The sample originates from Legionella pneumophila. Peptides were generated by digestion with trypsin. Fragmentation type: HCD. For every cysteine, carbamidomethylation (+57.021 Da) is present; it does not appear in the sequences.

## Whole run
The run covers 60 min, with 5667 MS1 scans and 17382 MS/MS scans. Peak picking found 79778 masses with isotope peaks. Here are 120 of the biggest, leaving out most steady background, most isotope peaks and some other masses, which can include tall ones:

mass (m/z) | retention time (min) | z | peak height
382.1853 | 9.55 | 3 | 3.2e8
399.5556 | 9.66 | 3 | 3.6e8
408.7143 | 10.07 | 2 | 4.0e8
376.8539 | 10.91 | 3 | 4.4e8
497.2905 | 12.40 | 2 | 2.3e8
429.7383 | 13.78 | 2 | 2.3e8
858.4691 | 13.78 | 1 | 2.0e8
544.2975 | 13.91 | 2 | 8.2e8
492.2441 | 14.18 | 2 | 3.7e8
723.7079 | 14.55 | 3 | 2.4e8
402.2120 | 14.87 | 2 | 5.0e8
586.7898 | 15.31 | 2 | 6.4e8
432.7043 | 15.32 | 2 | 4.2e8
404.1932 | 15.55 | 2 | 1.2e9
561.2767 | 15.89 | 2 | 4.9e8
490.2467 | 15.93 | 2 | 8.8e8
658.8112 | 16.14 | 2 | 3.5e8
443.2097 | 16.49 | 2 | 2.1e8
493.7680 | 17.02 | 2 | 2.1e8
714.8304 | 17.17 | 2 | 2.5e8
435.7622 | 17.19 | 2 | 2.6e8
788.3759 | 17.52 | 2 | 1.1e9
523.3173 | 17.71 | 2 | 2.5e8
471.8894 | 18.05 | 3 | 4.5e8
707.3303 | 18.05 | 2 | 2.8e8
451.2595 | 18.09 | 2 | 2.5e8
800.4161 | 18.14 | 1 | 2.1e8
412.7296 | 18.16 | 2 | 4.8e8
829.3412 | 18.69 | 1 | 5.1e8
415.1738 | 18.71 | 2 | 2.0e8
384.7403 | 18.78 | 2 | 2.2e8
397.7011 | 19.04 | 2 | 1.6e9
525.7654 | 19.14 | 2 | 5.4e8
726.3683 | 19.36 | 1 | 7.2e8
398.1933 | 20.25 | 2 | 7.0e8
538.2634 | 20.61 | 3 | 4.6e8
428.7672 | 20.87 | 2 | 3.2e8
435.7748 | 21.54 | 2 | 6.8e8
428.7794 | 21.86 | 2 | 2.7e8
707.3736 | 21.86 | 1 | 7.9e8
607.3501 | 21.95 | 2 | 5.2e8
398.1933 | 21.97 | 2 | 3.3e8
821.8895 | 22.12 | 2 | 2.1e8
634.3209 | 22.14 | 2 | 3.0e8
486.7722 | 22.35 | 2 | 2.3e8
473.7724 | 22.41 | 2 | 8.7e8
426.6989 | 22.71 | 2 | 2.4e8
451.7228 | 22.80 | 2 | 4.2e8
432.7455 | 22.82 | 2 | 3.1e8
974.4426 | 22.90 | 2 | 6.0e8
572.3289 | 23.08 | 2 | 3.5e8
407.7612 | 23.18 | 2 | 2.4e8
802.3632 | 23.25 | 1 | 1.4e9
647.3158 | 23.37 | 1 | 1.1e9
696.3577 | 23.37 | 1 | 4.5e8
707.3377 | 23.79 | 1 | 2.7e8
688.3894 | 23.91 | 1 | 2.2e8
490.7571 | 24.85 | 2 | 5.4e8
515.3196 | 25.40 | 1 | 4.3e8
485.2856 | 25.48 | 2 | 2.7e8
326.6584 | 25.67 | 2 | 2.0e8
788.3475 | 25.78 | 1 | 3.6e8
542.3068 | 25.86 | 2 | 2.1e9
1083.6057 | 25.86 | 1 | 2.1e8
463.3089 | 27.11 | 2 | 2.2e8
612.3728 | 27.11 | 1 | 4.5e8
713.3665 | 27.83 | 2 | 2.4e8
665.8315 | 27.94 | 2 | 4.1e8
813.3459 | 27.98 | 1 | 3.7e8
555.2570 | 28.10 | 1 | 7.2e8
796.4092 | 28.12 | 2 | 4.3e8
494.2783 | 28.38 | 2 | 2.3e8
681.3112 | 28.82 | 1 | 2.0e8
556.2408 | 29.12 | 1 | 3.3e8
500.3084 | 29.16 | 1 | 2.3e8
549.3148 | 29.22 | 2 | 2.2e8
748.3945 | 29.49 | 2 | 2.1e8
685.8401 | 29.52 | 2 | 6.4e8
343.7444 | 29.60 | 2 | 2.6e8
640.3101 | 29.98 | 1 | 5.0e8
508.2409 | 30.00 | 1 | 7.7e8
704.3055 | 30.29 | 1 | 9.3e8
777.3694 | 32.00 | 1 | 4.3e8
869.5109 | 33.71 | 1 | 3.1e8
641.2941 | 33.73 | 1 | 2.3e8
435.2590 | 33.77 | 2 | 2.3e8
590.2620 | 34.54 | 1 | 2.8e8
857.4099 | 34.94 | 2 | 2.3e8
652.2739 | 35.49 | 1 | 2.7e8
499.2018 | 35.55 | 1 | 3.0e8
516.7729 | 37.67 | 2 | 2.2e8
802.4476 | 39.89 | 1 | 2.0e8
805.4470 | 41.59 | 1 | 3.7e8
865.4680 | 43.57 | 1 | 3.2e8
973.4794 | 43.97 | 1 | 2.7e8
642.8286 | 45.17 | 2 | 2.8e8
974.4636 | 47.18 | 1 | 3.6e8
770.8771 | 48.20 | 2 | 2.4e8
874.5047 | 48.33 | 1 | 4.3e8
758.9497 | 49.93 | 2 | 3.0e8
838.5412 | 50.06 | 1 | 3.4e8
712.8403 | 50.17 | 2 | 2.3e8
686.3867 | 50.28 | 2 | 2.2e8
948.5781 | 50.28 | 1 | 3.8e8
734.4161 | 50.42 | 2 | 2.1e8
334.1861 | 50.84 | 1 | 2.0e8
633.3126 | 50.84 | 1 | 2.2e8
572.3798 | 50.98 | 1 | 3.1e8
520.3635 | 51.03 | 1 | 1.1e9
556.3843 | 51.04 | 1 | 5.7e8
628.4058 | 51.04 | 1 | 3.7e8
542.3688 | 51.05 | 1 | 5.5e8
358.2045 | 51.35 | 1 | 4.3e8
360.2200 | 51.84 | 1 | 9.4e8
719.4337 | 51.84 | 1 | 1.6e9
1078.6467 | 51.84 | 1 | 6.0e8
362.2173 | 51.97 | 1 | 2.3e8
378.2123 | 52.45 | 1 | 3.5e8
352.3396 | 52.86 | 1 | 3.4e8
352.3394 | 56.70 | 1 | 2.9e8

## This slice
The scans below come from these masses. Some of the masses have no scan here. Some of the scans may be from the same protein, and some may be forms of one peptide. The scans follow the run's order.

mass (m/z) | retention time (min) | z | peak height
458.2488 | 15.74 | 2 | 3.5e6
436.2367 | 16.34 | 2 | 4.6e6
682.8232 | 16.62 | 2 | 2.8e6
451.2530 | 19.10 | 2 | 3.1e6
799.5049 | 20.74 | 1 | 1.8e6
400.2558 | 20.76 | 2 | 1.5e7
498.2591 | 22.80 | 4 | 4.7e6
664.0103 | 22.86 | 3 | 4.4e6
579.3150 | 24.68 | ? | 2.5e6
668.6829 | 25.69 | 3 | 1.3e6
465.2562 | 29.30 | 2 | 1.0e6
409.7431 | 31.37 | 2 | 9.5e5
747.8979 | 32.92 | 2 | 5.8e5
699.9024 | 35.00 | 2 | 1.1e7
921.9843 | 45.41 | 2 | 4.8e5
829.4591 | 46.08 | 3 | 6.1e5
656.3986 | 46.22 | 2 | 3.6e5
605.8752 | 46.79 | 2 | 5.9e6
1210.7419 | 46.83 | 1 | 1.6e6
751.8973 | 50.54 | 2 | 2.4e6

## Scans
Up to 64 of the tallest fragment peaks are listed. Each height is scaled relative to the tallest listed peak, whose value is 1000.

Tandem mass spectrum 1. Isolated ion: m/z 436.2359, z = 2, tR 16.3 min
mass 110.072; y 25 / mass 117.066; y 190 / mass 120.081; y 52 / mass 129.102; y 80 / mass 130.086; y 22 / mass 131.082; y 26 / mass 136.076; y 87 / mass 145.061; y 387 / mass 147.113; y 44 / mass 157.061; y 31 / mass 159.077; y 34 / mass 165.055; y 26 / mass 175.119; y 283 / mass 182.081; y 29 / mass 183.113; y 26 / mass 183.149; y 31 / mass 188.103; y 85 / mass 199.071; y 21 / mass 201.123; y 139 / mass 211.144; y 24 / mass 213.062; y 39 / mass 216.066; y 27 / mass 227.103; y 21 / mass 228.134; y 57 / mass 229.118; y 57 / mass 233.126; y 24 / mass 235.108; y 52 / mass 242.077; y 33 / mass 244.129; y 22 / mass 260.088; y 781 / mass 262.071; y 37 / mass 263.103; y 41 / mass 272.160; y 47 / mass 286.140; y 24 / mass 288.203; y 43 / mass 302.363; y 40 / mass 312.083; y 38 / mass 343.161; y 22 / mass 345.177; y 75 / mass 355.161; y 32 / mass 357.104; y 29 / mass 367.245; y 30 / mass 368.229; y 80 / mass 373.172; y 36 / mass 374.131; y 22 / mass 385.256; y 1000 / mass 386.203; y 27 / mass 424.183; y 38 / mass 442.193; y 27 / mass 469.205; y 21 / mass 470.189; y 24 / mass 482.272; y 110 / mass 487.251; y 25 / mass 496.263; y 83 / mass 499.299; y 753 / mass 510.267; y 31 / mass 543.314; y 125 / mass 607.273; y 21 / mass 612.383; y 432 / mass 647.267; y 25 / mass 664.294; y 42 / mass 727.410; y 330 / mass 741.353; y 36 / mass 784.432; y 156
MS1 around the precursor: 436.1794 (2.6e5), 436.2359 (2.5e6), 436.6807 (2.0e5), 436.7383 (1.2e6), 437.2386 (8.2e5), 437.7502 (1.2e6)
Peptide: SGDLNPIR
Est. probability: 99%
From: Beta lactamase induction signal transducer AmpG (ampG, Q5ZXD9)
Annotation:
a2 117.066
b2 145.061
y1 175.119
internal PI-CO 183.149
internal DL-CO 201.123
internal PI 211.144
internal LN 228.134
internal DL 229.118
b3-H2O 242.077
b3 260.088
internal GDL 286.140
y2 288.203
internal DLN 343.161
a4 345.177
b4-H2O 355.161
y3-H2O 367.245
y3-NH3 368.229
b4 373.172
y3 385.256
b5-H2O 469.205
b5-NH3 470.189
y4-NH3 482.272
y4 499.299
y5 612.383
y6 727.410
y7 784.432

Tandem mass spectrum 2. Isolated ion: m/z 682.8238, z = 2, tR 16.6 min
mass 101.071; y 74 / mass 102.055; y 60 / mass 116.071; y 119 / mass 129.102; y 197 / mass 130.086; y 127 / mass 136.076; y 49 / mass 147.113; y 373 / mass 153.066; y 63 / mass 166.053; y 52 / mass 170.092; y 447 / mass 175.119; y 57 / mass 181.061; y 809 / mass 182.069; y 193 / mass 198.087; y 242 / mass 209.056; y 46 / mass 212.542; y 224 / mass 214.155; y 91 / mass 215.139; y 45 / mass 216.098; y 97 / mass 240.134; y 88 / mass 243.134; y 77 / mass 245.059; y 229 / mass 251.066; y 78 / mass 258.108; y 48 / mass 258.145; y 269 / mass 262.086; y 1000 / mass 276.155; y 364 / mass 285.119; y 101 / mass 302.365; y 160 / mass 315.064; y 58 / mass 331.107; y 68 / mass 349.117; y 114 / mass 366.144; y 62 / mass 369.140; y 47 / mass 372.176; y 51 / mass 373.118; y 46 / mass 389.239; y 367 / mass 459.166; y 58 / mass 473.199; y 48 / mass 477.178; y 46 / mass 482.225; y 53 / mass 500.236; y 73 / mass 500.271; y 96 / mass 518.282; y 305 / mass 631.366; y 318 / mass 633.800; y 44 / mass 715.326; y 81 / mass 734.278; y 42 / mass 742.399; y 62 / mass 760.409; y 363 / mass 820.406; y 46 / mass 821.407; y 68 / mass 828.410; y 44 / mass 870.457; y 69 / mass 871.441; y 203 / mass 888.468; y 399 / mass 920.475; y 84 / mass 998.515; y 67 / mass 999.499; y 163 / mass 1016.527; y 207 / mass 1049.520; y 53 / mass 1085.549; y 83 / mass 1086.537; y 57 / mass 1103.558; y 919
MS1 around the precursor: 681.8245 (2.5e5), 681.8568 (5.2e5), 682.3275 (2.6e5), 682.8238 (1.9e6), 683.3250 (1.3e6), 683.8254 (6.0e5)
Peptide: NM[Oxidation]SQQELEIEK
Est. probability: 99%
From: Beta lactamase induction signal transducer AmpG (ampG, Q5ZXD9)
Annotation:
imm. Q 101.071
imm. E 102.055
y1-H2O 129.102
y1-NH3 130.086
y1 147.113
b2-CH4SO 198.087
internal EL-CO 215.139
internal SQ 216.098
internal EL 243.134
b2-NH3 245.059
internal QE 258.108
y2-H2O 258.145
b2 262.086
y2 276.155
b3-CH4SO 285.119
b3-H2O 331.107
b3 349.117
internal ELE 372.176
y3 389.239
b4-H2O 459.166
internal SQQE 473.199
b4 477.178
internal QELE 500.236
y4-H2O 500.271
y4 518.282
y5 631.366
b6 734.278
y6-H2O 742.399
y6 760.409
y7-H2O 870.457
y7-NH3 871.441
y7 888.468
y8-H2O 998.515
y8-NH3 999.499
y8 1016.527
y9-H2O 1085.549
y9-NH3 1086.537
y9 1103.558

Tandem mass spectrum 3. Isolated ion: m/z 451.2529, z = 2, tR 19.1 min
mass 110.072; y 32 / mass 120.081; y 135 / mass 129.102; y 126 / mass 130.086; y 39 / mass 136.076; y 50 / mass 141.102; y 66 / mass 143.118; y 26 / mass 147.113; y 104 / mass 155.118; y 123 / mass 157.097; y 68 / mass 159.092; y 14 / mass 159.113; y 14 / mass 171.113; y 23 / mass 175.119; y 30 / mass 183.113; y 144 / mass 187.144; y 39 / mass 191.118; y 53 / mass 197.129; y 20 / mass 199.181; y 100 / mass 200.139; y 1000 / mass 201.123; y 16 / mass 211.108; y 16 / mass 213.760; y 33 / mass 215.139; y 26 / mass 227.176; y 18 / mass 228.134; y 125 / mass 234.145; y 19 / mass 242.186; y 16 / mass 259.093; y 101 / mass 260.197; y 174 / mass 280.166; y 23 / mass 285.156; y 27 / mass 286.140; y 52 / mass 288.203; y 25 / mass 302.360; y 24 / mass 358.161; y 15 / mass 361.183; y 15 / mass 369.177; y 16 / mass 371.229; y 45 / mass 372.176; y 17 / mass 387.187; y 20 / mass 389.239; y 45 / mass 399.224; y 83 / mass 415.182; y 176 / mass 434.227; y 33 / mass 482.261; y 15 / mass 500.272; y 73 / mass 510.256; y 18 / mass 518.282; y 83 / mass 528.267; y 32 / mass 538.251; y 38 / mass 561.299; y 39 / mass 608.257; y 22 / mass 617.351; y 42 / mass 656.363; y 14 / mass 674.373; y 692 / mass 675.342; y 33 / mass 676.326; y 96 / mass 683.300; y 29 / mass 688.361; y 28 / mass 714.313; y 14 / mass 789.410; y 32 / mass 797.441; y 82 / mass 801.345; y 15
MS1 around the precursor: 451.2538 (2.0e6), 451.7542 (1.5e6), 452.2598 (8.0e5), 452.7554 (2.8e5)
Peptide: NIGVEEIK
Est. probability: 99%
From: Phosphate acyltransferase (plsX, Q5ZVP8)
Annotation:
y1-H2O 129.102
y1-NH3 130.086
internal IG-CO 143.118
y1 147.113
internal GV 157.097
internal IG 171.113
a2 200.139
b2-NH3 211.108
b2 228.134
y2-H2O 242.186
internal EE 259.093
y2 260.197
b3 285.156
internal GVE 286.140
internal VEE 358.161
y3-H2O 371.229
internal EEI 372.176
y3 389.239
internal IGVE 399.224
internal GVEE 415.182
y4-H2O 500.272
y4 518.282
y5 617.351
y6-H2O 656.363
y6 674.373

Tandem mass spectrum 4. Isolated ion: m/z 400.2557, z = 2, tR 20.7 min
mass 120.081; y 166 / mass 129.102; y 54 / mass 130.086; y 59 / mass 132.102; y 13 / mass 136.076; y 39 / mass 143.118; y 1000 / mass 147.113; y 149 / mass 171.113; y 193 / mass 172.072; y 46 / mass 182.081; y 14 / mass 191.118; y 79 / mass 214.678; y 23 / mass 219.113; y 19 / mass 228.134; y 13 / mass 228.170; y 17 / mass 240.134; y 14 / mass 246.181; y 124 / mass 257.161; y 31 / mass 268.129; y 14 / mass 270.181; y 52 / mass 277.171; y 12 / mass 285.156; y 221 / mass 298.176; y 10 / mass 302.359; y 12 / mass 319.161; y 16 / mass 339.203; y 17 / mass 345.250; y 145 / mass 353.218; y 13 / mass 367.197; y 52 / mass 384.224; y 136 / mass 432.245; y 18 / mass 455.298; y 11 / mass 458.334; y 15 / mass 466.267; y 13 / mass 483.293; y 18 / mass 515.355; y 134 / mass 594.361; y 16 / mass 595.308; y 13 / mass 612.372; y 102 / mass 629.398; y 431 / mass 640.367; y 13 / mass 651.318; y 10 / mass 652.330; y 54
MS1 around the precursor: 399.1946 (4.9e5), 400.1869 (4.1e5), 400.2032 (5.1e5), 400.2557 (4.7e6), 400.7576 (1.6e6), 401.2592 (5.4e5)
Peptide: GLNGIVVK
Est. probability: 99%
From: Phosphate acyltransferase (plsX, Q5ZVP8)
Annotation:
y1-H2O 129.102
y1-NH3 130.086
a2 143.118
y1 147.113
b2 171.113
internal NG 172.072
internal LN 228.134
y2-H2O 228.170
y2 246.181
a3 257.161
b3-NH3 268.129
internal GIV 270.181
b3 285.156
y3 345.250
internal NGIV 384.224
y4 458.334
y5 515.355
y6-NH3 612.372
y6 629.398

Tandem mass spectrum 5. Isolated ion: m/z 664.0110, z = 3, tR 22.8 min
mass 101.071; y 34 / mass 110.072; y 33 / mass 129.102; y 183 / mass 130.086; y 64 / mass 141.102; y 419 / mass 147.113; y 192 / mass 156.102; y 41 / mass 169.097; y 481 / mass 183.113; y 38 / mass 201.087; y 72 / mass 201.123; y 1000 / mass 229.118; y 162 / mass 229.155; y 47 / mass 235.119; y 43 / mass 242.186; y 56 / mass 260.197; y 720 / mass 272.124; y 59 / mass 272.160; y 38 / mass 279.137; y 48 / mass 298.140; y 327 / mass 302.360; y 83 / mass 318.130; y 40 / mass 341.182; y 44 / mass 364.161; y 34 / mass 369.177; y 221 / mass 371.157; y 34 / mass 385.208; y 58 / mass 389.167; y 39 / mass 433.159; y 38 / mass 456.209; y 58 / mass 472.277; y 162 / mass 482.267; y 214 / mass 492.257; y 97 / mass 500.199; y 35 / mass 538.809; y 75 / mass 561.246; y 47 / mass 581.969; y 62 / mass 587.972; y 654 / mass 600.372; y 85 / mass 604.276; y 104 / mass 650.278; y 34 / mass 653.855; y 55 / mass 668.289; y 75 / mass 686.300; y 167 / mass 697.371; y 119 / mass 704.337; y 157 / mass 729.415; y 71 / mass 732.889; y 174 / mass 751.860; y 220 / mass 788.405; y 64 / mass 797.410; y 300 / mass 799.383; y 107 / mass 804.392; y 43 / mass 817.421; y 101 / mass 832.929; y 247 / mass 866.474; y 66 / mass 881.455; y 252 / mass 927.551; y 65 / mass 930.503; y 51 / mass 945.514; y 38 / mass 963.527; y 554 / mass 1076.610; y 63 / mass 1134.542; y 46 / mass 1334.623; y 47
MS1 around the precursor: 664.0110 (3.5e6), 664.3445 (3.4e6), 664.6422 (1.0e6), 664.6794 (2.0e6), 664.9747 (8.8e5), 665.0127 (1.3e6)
Peptide: DIPAEASTEIPHEKPDIK
Est. probability: 99%
From: Peptidase, M23/M37 family (NCTC12000_00705, A0A378K3E8)
Annotation:
imm. H 110.072
y1-H2O 129.102
y1-NH3 130.086
internal PA-CO 141.102
y1 147.113
internal PA 169.097
internal AE 201.087
a2 201.123
b2 229.118
internal PH 235.119
y2-H2O 242.186
y2 260.197
internal AEA 272.124
internal PAE 298.140
internal STE 318.130
internal KPD 341.182
internal PHE 364.161
internal PAEA 369.177
internal EAST 389.167
internal PAEAS 456.209
y4 472.277
y8²⁺ 482.267
internal PHEK 492.257
y9²⁺ 538.809
y16³⁺ 587.972
y5 600.372
y11²⁺ 653.855
y12²⁺ 697.371
internal PHEKPD 704.337
y6 729.415
y13²⁺ 732.889
y14-H2O²⁺ 788.405
y14²⁺ 797.410
y15²⁺ 832.929
y7 866.474
y16²⁺ 881.455
y8-H2O 945.514
y8 963.527
y9 1076.610

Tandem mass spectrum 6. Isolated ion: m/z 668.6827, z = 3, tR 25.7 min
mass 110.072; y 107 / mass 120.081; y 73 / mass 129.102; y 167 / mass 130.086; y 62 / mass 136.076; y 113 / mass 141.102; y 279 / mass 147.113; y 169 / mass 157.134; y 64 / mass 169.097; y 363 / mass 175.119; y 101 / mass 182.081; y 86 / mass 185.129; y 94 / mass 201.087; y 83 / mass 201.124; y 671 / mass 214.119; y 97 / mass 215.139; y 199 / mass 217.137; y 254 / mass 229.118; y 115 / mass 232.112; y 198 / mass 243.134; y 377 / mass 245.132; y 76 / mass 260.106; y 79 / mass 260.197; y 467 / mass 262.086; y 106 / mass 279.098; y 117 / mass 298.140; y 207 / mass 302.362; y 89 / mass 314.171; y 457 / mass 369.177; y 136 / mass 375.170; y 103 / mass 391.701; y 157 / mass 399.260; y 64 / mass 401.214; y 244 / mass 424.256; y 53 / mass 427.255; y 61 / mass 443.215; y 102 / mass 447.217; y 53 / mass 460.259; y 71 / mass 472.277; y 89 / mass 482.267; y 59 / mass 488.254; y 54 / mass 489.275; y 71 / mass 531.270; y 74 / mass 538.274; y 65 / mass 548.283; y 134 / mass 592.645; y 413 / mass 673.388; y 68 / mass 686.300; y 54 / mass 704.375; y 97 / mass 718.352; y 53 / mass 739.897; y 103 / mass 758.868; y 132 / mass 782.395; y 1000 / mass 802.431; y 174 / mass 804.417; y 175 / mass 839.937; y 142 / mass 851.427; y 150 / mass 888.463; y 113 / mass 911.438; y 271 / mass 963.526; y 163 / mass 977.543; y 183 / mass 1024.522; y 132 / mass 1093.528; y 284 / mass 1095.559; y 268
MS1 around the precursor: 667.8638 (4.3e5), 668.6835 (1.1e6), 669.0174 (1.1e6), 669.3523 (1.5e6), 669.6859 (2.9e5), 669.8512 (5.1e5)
Peptide: DIPAEASTEIPHE[Methyl]KPDIK
Est. probability: 40%
Other possibilities: DIPAEASTE[Methyl]IPHEKPDIK 40%; other 20%
Same sequence; the site is what is uncertain.
From: Peptidase, M23/M37 family (NCTC12000_00705, A0A378K3E8)
Annotation (first sequence):
imm. H 110.072
y1-H2O 129.102
y1-NH3 130.086
y1 147.113
a2 201.124
b2 229.118
y2 260.197
internal PAE 298.140
internal PAEA 369.177
y4 472.277
y8²⁺ 489.275
y16³⁺ 592.645
y12²⁺ 704.375
internal PHE[Methyl]KPD 718.352
y13²⁺ 739.897
y14²⁺ 804.417
y15²⁺ 839.937
y16²⁺ 888.463
y8 977.543

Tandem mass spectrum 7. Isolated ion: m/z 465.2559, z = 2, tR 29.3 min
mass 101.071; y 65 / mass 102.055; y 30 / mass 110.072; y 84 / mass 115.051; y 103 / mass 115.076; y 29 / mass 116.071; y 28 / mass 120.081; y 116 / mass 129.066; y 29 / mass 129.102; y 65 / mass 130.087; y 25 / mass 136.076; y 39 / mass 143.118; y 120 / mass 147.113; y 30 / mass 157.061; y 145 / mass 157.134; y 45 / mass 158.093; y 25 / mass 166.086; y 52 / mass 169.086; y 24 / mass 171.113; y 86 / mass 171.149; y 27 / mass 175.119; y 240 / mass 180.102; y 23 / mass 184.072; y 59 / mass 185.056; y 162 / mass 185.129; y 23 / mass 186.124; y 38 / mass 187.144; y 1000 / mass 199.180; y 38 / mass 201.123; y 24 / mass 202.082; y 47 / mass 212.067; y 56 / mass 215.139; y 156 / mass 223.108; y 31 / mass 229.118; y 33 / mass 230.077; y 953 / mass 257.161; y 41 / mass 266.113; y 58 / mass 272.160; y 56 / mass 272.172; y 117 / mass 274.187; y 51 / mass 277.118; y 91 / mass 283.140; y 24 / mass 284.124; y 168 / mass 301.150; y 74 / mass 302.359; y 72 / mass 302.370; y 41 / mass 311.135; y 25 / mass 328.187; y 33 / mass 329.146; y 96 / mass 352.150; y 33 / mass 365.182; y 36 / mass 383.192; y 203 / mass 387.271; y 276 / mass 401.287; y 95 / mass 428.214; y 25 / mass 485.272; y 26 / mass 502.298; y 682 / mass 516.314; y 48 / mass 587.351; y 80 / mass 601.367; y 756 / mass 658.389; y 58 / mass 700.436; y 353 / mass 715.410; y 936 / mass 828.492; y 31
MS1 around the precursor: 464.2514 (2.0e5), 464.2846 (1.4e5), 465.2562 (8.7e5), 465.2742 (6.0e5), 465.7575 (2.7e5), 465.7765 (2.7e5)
Peptide: NN[Deamidated]VVDLVR
Est. probability: 65%
Other possibilities: N[Deamidated]NVVDLVR 30%
Same sequence; the site is what is uncertain.
From: Phosphate acyltransferase (plsX, Q5ZVP8)
Annotation (first sequence):
y1-NH3 158.093
y1 175.119
internal DL-CO 201.123
a2 202.082
b2-H2O 212.067
internal DL 229.118
b2 230.077
y2-NH3 257.161
y2 274.187
a3 301.150
b3-H2O 311.135
internal VDL 328.187
b3 329.146
y3 387.271
b4 428.214
y4-NH3 485.272
y4 502.298
y5 601.367
y6 700.436

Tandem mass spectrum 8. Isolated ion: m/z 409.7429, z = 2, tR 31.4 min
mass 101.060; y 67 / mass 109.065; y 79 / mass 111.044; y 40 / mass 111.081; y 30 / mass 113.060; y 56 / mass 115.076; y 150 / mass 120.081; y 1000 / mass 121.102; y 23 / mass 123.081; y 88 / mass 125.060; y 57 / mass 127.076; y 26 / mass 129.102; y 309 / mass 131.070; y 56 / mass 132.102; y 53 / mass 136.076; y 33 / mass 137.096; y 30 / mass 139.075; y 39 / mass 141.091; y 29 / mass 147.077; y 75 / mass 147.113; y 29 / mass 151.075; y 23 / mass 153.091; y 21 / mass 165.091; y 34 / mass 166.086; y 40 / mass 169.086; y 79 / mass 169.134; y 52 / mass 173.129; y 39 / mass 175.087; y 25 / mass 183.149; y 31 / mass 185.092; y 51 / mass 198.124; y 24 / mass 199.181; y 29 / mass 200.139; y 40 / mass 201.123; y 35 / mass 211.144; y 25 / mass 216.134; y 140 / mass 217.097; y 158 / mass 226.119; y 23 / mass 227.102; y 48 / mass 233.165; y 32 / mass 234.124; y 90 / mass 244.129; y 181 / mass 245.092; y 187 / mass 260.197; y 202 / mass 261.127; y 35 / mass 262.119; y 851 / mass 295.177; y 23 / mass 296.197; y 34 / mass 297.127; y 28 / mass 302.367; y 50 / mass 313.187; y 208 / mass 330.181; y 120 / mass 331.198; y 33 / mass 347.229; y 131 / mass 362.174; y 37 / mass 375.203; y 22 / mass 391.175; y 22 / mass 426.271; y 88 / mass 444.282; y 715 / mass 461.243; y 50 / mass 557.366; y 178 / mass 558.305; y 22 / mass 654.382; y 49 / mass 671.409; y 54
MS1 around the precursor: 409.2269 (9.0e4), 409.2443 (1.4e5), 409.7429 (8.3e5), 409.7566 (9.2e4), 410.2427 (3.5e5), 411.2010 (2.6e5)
Peptide: FNIPSKL
Est. probability: 99%
From: Peptidase, M23/M37 family (NCTC12000_00705, A0A378K3E8)
Annotation:
imm. F 120.081
y1 132.102
internal IP-CO 183.149
internal PS 185.092
internal SK-H2O 198.124
internal IP 211.144
internal SK 216.134
a2 234.124
b2-NH3 245.092
y2 260.197
b2 262.119
internal PSK-H2O 295.177
internal PSK 313.187
y3 347.229
b3 375.203
y4-H2O 426.271
y4 444.282
y5 557.366
y6-NH3 654.382
y6 671.409

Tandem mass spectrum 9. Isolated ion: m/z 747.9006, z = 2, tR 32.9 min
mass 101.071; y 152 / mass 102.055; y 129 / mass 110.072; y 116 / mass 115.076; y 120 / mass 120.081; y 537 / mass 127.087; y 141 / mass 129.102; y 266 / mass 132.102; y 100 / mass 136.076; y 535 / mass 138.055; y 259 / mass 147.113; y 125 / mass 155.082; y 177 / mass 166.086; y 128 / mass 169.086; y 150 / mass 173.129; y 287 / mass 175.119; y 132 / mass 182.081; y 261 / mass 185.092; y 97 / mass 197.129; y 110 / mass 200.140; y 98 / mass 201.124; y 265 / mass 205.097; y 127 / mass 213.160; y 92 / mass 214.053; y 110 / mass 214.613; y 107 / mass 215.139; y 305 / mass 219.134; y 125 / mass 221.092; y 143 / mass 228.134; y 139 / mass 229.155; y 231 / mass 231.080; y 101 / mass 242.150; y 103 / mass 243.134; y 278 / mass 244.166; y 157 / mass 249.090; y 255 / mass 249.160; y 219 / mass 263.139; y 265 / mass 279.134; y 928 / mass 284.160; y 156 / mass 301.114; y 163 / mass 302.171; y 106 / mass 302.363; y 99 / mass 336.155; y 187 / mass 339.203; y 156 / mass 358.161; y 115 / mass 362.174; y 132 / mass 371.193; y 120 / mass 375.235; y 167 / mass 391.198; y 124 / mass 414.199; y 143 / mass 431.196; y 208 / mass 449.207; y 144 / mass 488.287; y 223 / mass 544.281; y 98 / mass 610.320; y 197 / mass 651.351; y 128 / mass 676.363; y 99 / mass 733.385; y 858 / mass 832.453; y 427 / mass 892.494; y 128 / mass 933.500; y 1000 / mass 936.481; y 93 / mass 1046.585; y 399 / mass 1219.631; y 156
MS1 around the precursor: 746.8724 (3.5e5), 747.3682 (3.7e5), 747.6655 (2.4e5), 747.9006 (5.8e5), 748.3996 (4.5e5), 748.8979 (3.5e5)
Peptide: SLTM[Oxidation]ITVGSVDSIR
Est. probability: 90%
From: Amino acid permease (JBJ86_08930, A0AAN5PHU7)
Annotation:
a2 173.129
y1 175.119
b2 201.124
b3-H2O 284.160
b3 302.171
internal LTM[Oxidation] 362.174
y3 375.235
b4-H2O 431.196
b4 449.207
b5-H2O 544.281
y6 676.363
y7 733.385
y8 832.453
y9 933.500
y10 1046.585

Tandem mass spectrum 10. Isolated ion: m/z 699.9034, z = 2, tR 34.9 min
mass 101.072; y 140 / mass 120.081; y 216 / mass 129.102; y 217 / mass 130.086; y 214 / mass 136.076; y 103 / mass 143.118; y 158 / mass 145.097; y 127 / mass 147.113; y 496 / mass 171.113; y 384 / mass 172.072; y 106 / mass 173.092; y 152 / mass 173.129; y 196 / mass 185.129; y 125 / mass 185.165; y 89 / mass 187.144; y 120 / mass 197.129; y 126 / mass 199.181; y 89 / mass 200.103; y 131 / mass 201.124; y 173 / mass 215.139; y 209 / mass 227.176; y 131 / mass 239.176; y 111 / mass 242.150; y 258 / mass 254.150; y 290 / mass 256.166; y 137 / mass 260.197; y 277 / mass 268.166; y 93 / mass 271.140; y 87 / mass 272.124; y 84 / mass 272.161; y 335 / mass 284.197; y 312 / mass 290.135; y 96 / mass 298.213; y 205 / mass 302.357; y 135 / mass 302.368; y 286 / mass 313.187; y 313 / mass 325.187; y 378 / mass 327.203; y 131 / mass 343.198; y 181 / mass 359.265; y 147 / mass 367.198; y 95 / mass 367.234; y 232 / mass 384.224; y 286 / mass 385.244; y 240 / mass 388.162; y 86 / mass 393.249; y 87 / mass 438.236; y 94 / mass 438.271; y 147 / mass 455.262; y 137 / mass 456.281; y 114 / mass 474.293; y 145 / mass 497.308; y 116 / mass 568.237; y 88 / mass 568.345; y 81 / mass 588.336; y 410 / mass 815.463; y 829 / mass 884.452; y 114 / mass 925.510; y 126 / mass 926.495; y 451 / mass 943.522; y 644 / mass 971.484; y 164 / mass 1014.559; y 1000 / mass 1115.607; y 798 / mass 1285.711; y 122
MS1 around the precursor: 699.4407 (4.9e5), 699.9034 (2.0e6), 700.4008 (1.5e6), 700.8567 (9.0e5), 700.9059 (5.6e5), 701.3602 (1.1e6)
Peptide: LGLTAQNLNDVIK
Est. probability: 99%
From: Peptidase, M23/M37 family (NCTC12000_00705, A0A378K3E8)
Annotation:
imm. Q 101.072
y1-H2O 129.102
y1-NH3 130.086
a2 143.118
internal TA-CO 145.097
y1 147.113
b2 171.113
internal TA 173.092
internal LT-CO 187.144
internal LT-H2O 197.129
internal AQ 200.103
internal LT 215.139
internal GLT-H2O 254.150
y2 260.197
internal GLT 272.161
b3 284.197
internal GLTA 343.198
y3 359.265
b4-H2O 367.234
b4 385.244
b5-H2O 438.271
b5 456.281
y4 474.293
y5 588.336
y7 815.463
b9 925.510
y8-NH3 926.495
y8 943.522
y9 1014.559
y10 1115.607
y12 1285.711

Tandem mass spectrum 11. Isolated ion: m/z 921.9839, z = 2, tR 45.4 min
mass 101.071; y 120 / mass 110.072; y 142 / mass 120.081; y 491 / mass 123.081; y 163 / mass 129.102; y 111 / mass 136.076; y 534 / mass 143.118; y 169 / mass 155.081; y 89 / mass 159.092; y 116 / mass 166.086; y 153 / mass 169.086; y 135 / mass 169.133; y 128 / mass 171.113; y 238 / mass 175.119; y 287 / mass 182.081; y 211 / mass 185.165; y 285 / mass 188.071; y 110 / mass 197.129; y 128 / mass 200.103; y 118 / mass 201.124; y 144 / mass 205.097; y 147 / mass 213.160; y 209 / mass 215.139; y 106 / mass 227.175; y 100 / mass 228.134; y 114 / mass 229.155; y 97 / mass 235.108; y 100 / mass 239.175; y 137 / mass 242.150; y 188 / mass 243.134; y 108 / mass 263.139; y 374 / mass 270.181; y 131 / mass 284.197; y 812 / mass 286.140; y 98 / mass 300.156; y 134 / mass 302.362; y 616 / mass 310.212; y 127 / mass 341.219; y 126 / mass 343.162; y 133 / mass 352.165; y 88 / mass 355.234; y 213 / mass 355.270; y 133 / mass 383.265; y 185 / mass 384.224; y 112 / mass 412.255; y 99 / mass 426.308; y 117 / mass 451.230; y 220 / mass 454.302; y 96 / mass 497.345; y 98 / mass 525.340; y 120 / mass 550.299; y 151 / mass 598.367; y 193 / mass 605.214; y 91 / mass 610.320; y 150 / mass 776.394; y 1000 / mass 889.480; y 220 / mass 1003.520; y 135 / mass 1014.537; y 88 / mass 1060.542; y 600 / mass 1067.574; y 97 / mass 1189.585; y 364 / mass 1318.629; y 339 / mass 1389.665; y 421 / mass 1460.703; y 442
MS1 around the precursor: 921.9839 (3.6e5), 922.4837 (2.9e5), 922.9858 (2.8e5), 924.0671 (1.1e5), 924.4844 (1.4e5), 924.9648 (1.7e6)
Peptide: GLLVAAEEGNLPEVFQ[Deamidated]R
Est. probability: 98%
From: Amino acid permease (JBJ86_08930, A0AAN5PHU7)
Annotation:
imm. F 120.081
a2 143.118
b2 171.113
y1 175.119
internal LV-CO 185.165
internal LV 213.160
internal LL 227.175
internal NL 228.134
internal VAA 242.150
b3 284.197
internal LVAA 355.234
a4 355.270
b4 383.265
a5 426.308
y3 451.230
b5 454.302
a6 497.345
b6 525.340
y4 550.299
y6 776.394
y7 889.480
y8 1003.520
y9 1060.542
b11 1067.574
y10 1189.585
y11 1318.629
y12 1389.665
y13 1460.703

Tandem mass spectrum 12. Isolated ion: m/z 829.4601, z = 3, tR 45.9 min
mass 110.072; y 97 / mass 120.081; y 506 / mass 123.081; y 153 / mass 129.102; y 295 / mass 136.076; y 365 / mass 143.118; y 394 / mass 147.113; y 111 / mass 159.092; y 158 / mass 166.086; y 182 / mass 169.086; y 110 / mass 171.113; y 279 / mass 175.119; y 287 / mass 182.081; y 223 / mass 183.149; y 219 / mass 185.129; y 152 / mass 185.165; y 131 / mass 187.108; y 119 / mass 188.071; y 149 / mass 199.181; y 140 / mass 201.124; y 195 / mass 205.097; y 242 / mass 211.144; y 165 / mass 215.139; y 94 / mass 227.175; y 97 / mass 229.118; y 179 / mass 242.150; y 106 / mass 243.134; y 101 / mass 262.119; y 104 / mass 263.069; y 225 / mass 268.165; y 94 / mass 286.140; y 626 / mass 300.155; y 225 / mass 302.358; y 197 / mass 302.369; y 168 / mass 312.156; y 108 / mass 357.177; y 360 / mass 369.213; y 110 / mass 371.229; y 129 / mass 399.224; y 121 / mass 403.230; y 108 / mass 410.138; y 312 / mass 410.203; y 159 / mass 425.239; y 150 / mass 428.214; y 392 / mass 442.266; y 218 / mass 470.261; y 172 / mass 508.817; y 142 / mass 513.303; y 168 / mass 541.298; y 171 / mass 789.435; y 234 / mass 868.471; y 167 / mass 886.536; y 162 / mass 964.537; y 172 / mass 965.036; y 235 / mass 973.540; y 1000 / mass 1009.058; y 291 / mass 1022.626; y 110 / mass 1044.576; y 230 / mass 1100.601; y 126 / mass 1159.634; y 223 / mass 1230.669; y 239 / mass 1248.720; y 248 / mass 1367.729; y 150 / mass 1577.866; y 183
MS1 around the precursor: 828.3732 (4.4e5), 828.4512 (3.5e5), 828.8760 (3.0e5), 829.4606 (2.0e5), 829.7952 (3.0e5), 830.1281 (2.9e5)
Peptide: GIDLAAPIGTPIHATGDGVITIIDR
Est. probability: 99%
From: Peptidase, M23/M37 family (NCTC12000_00705, A0A378K3E8)
Annotation:
imm. H 110.072
a2 143.118
b2 171.113
y1 175.119
internal PI-CO 183.149
internal LA 185.129
internal II-CO 199.181
internal ID-CO 201.124
internal PI 211.144
internal IT 215.139
internal II 227.175
internal ID 229.118
internal PIG 268.165
b3 286.140
internal DLA 300.155
internal PIGT 369.213
a4 371.229
b4 399.224
y3 403.230
a5 442.266
b5 470.261
a6 513.303
b6 541.298
y15²⁺ 789.435
y17²⁺ 868.471
y8 886.536
y19-H2O²⁺ 964.537
y19-H2O²⁺+i 965.036
y19²⁺ 973.540
y20²⁺ 1009.058
y21²⁺ 1044.576
y11 1159.634
y12 1230.669
y13 1367.729
y15 1577.866

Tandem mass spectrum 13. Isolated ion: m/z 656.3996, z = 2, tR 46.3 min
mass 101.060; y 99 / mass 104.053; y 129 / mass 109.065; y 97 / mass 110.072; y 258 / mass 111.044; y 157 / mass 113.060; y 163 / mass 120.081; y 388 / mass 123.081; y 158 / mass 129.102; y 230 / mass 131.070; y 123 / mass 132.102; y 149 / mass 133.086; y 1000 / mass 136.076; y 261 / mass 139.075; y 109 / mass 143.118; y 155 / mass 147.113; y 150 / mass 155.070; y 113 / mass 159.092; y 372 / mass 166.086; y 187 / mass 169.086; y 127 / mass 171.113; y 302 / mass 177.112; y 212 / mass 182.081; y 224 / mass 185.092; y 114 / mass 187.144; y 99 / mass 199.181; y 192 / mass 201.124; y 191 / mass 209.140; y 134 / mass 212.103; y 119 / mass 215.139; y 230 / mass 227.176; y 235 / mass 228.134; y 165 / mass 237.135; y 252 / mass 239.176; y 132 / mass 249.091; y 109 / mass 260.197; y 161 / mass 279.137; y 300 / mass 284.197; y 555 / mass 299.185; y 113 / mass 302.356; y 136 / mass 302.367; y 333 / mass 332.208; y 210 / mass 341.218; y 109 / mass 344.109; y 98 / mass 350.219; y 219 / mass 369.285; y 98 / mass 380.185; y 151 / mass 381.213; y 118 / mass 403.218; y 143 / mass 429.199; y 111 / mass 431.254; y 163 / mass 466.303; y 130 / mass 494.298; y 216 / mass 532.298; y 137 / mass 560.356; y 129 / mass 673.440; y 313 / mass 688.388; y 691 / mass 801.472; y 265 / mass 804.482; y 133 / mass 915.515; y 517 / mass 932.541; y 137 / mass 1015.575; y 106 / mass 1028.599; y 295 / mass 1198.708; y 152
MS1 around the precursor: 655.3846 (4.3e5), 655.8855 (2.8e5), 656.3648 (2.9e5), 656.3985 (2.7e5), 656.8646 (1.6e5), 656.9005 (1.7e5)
Peptide: IGLLNIGVE[Methyl]EIK
Est. probability: 45%
Other possibilities: IGLLNIGVEE[Methyl]IK 45%
Same sequence; the site is what is uncertain.
From: Phosphate acyltransferase (plsX, Q5ZVP8)
Annotation (first sequence):
y1-H2O 129.102
a2 143.118
y1 147.113
b2 171.113
y2 260.197
b3 284.197
internal LLN 341.218
internal GVE[Methyl]E 429.199
b5-NH3 494.298
y4 532.298
y6 688.388
y7 801.472
y8 915.515
y9 1028.599
y11 1198.708

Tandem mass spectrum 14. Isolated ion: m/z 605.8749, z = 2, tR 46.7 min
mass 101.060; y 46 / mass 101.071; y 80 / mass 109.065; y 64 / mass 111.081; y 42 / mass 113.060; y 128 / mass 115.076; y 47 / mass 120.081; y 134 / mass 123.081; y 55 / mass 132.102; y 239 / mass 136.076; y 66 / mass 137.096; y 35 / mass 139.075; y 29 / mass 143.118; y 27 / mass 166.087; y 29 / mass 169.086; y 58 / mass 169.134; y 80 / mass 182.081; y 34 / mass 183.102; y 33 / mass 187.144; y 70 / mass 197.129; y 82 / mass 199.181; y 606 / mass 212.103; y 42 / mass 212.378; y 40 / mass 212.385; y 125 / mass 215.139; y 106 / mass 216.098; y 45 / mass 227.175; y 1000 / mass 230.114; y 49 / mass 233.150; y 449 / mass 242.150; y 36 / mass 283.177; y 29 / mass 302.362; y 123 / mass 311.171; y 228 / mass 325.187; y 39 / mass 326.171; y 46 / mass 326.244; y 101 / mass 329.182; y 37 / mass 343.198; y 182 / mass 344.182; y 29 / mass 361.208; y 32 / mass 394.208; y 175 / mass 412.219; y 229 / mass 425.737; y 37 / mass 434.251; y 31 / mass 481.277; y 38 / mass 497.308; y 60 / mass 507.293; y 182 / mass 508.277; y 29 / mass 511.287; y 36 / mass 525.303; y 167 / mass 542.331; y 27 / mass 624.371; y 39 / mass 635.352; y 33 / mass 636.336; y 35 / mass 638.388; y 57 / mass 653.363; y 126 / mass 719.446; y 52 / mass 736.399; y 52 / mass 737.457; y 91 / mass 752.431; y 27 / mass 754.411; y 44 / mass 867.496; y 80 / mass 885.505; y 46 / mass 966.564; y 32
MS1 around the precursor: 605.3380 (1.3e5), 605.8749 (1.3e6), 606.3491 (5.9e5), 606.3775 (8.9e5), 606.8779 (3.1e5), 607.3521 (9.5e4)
Peptide: LIVPVNTIQTL
Est. probability: 99%
From: Peptidase, M23/M37 family (NCTC12000_00705, A0A378K3E8)
Annotation:
imm. Q 101.071
y1 132.102
internal VP-CO 169.134
internal VP 197.129
a2 199.181
internal QT-H2O 212.103
y2-H2O 215.139
internal NT 216.098
b2 227.175
internal QT 230.114
y2 233.150
internal IQ 242.150
internal PVN 311.171
b3 326.244
internal NTI 329.182
y3-H2O 343.198
y3-NH3 344.182
y3 361.208
internal PVNT 412.219
internal PVNTI 525.303
internal PVNTIQ 653.363
b7-H2O 719.446
b7 737.457
y8-H2O 867.496
y8 885.505
y9-H2O 966.564

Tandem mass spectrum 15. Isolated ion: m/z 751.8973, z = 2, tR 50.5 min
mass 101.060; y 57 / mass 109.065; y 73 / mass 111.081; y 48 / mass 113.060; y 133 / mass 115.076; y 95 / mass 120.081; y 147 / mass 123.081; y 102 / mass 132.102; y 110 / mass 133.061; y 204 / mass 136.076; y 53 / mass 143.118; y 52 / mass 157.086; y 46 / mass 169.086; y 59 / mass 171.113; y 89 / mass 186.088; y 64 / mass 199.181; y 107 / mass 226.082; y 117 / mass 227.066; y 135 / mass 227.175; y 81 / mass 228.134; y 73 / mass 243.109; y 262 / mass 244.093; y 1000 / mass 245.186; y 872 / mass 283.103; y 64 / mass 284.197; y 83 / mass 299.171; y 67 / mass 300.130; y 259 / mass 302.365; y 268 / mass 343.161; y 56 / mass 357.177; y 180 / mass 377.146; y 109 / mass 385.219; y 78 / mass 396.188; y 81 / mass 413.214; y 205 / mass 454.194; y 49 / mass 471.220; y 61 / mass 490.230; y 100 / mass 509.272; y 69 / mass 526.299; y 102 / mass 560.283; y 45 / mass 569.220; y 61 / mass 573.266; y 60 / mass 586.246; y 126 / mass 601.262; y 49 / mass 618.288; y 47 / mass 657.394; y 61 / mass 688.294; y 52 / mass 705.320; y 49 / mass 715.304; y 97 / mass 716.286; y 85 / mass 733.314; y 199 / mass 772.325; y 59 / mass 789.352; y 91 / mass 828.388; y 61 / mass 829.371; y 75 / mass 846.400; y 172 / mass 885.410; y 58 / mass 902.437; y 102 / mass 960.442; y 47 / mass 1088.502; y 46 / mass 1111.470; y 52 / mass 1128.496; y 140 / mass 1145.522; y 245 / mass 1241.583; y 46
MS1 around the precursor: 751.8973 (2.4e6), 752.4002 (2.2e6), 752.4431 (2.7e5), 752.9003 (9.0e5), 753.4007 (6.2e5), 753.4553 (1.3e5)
Peptide: DQINDFINQGLLL
Est. probability: 98%
From: Phosphate acyltransferase (plsX, Q5ZVP8)
Annotation:
imm. F 120.081
y1 132.102
internal GL-CO 143.118
internal GL 171.113
internal QG 186.088
b2-H2O 226.082
b2-NH3 227.066
y2-H2O 227.175
internal IN 228.134
internal NQ 243.109
b2 244.093
y2 245.186
internal GLL 284.197
internal QGL 299.171
internal NQG 300.130
internal IND 343.161
b3 357.177
internal NDF 377.146
internal INQG 413.214
b4-NH3 454.194
b4 471.220
internal INDF 490.230
b5-NH3 569.220
b5 586.246
y6 657.394
a6 705.320
b6-H2O 715.304
b6-NH3 716.286
b6 733.314
b7-H2O 828.388
b7-NH3 829.371
b7 846.400
b8 960.442
b9 1088.502
b10-NH3 1128.496
b10 1145.522
b11-NH3 1241.583

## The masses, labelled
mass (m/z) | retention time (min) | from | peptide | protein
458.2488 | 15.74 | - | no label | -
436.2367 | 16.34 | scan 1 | SGDLNPIR | ampG
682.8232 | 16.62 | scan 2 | NM[Oxidation]SQQELEIEK | ampG
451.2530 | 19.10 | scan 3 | NIGVEEIK | plsX
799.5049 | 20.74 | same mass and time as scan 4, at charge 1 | GLNGIVVK | plsX
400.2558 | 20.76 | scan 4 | GLNGIVVK | plsX
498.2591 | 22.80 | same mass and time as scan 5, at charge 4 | DIPAEASTEIPHEKPDIK | Peptidase, M23/M37 family (A0A378K3E8)
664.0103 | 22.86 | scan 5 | DIPAEASTEIPHEKPDIK | Peptidase, M23/M37 family (A0A378K3E8)
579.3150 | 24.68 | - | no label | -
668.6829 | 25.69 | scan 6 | DIPAEASTEIPHE[Methyl]KPDIK (site uncertain) | Peptidase, M23/M37 family (A0A378K3E8)
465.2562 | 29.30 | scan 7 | NN[Deamidated]VVDLVR (site uncertain) | plsX
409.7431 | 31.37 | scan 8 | FNIPSKL | Peptidase, M23/M37 family (A0A378K3E8)
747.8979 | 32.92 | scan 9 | SLTM[Oxidation]ITVGSVDSIR | Amino acid permease (A0AAN5PHU7)
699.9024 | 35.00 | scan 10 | LGLTAQNLNDVIK | Peptidase, M23/M37 family (A0A378K3E8)
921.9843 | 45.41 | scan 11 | GLLVAAEEGNLPEVFQ[Deamidated]R | Amino acid permease (A0AAN5PHU7)
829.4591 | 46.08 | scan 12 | GIDLAAPIGTPIHATGDGVITIIDR | Peptidase, M23/M37 family (A0A378K3E8)
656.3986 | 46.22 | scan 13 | IGLLNIGVE[Methyl]EIK (site uncertain) | plsX
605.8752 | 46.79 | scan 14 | LIVPVNTIQTL | Peptidase, M23/M37 family (A0A378K3E8)
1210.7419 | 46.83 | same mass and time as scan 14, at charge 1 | LIVPVNTIQTL | Peptidase, M23/M37 family (A0A378K3E8)
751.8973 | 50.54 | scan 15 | DQINDFINQGLLL | plsX

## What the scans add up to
- Scans 1 and 2: 2 peptides of Beta lactamase induction signal transducer AmpG (ampG, Q5ZXD9). These scans cover residues 405-423 of its 423 residues.
- Scans 3, 4, 7, 13 and 15: 5 peptides of Phosphate acyltransferase (plsX, Q5ZVP8). These scans cover residues 179-190, 292-299 and 322-342 of its 342 residues.
- Scans 5, 6, 8, 10, 12 and 14: 5 peptides of Peptidase, M23/M37 family (NCTC12000_00705, A0A378K3E8). These scans cover residues 63-80, 126-138, 167-177, 217-223 and 335-359 of its 477 residues.
- Scans 9 and 11: 2 peptides of Amino acid permease (JBJ86_08930, A0AAN5PHU7). These scans cover residues 12-25 and 306-322 of its 467 residues.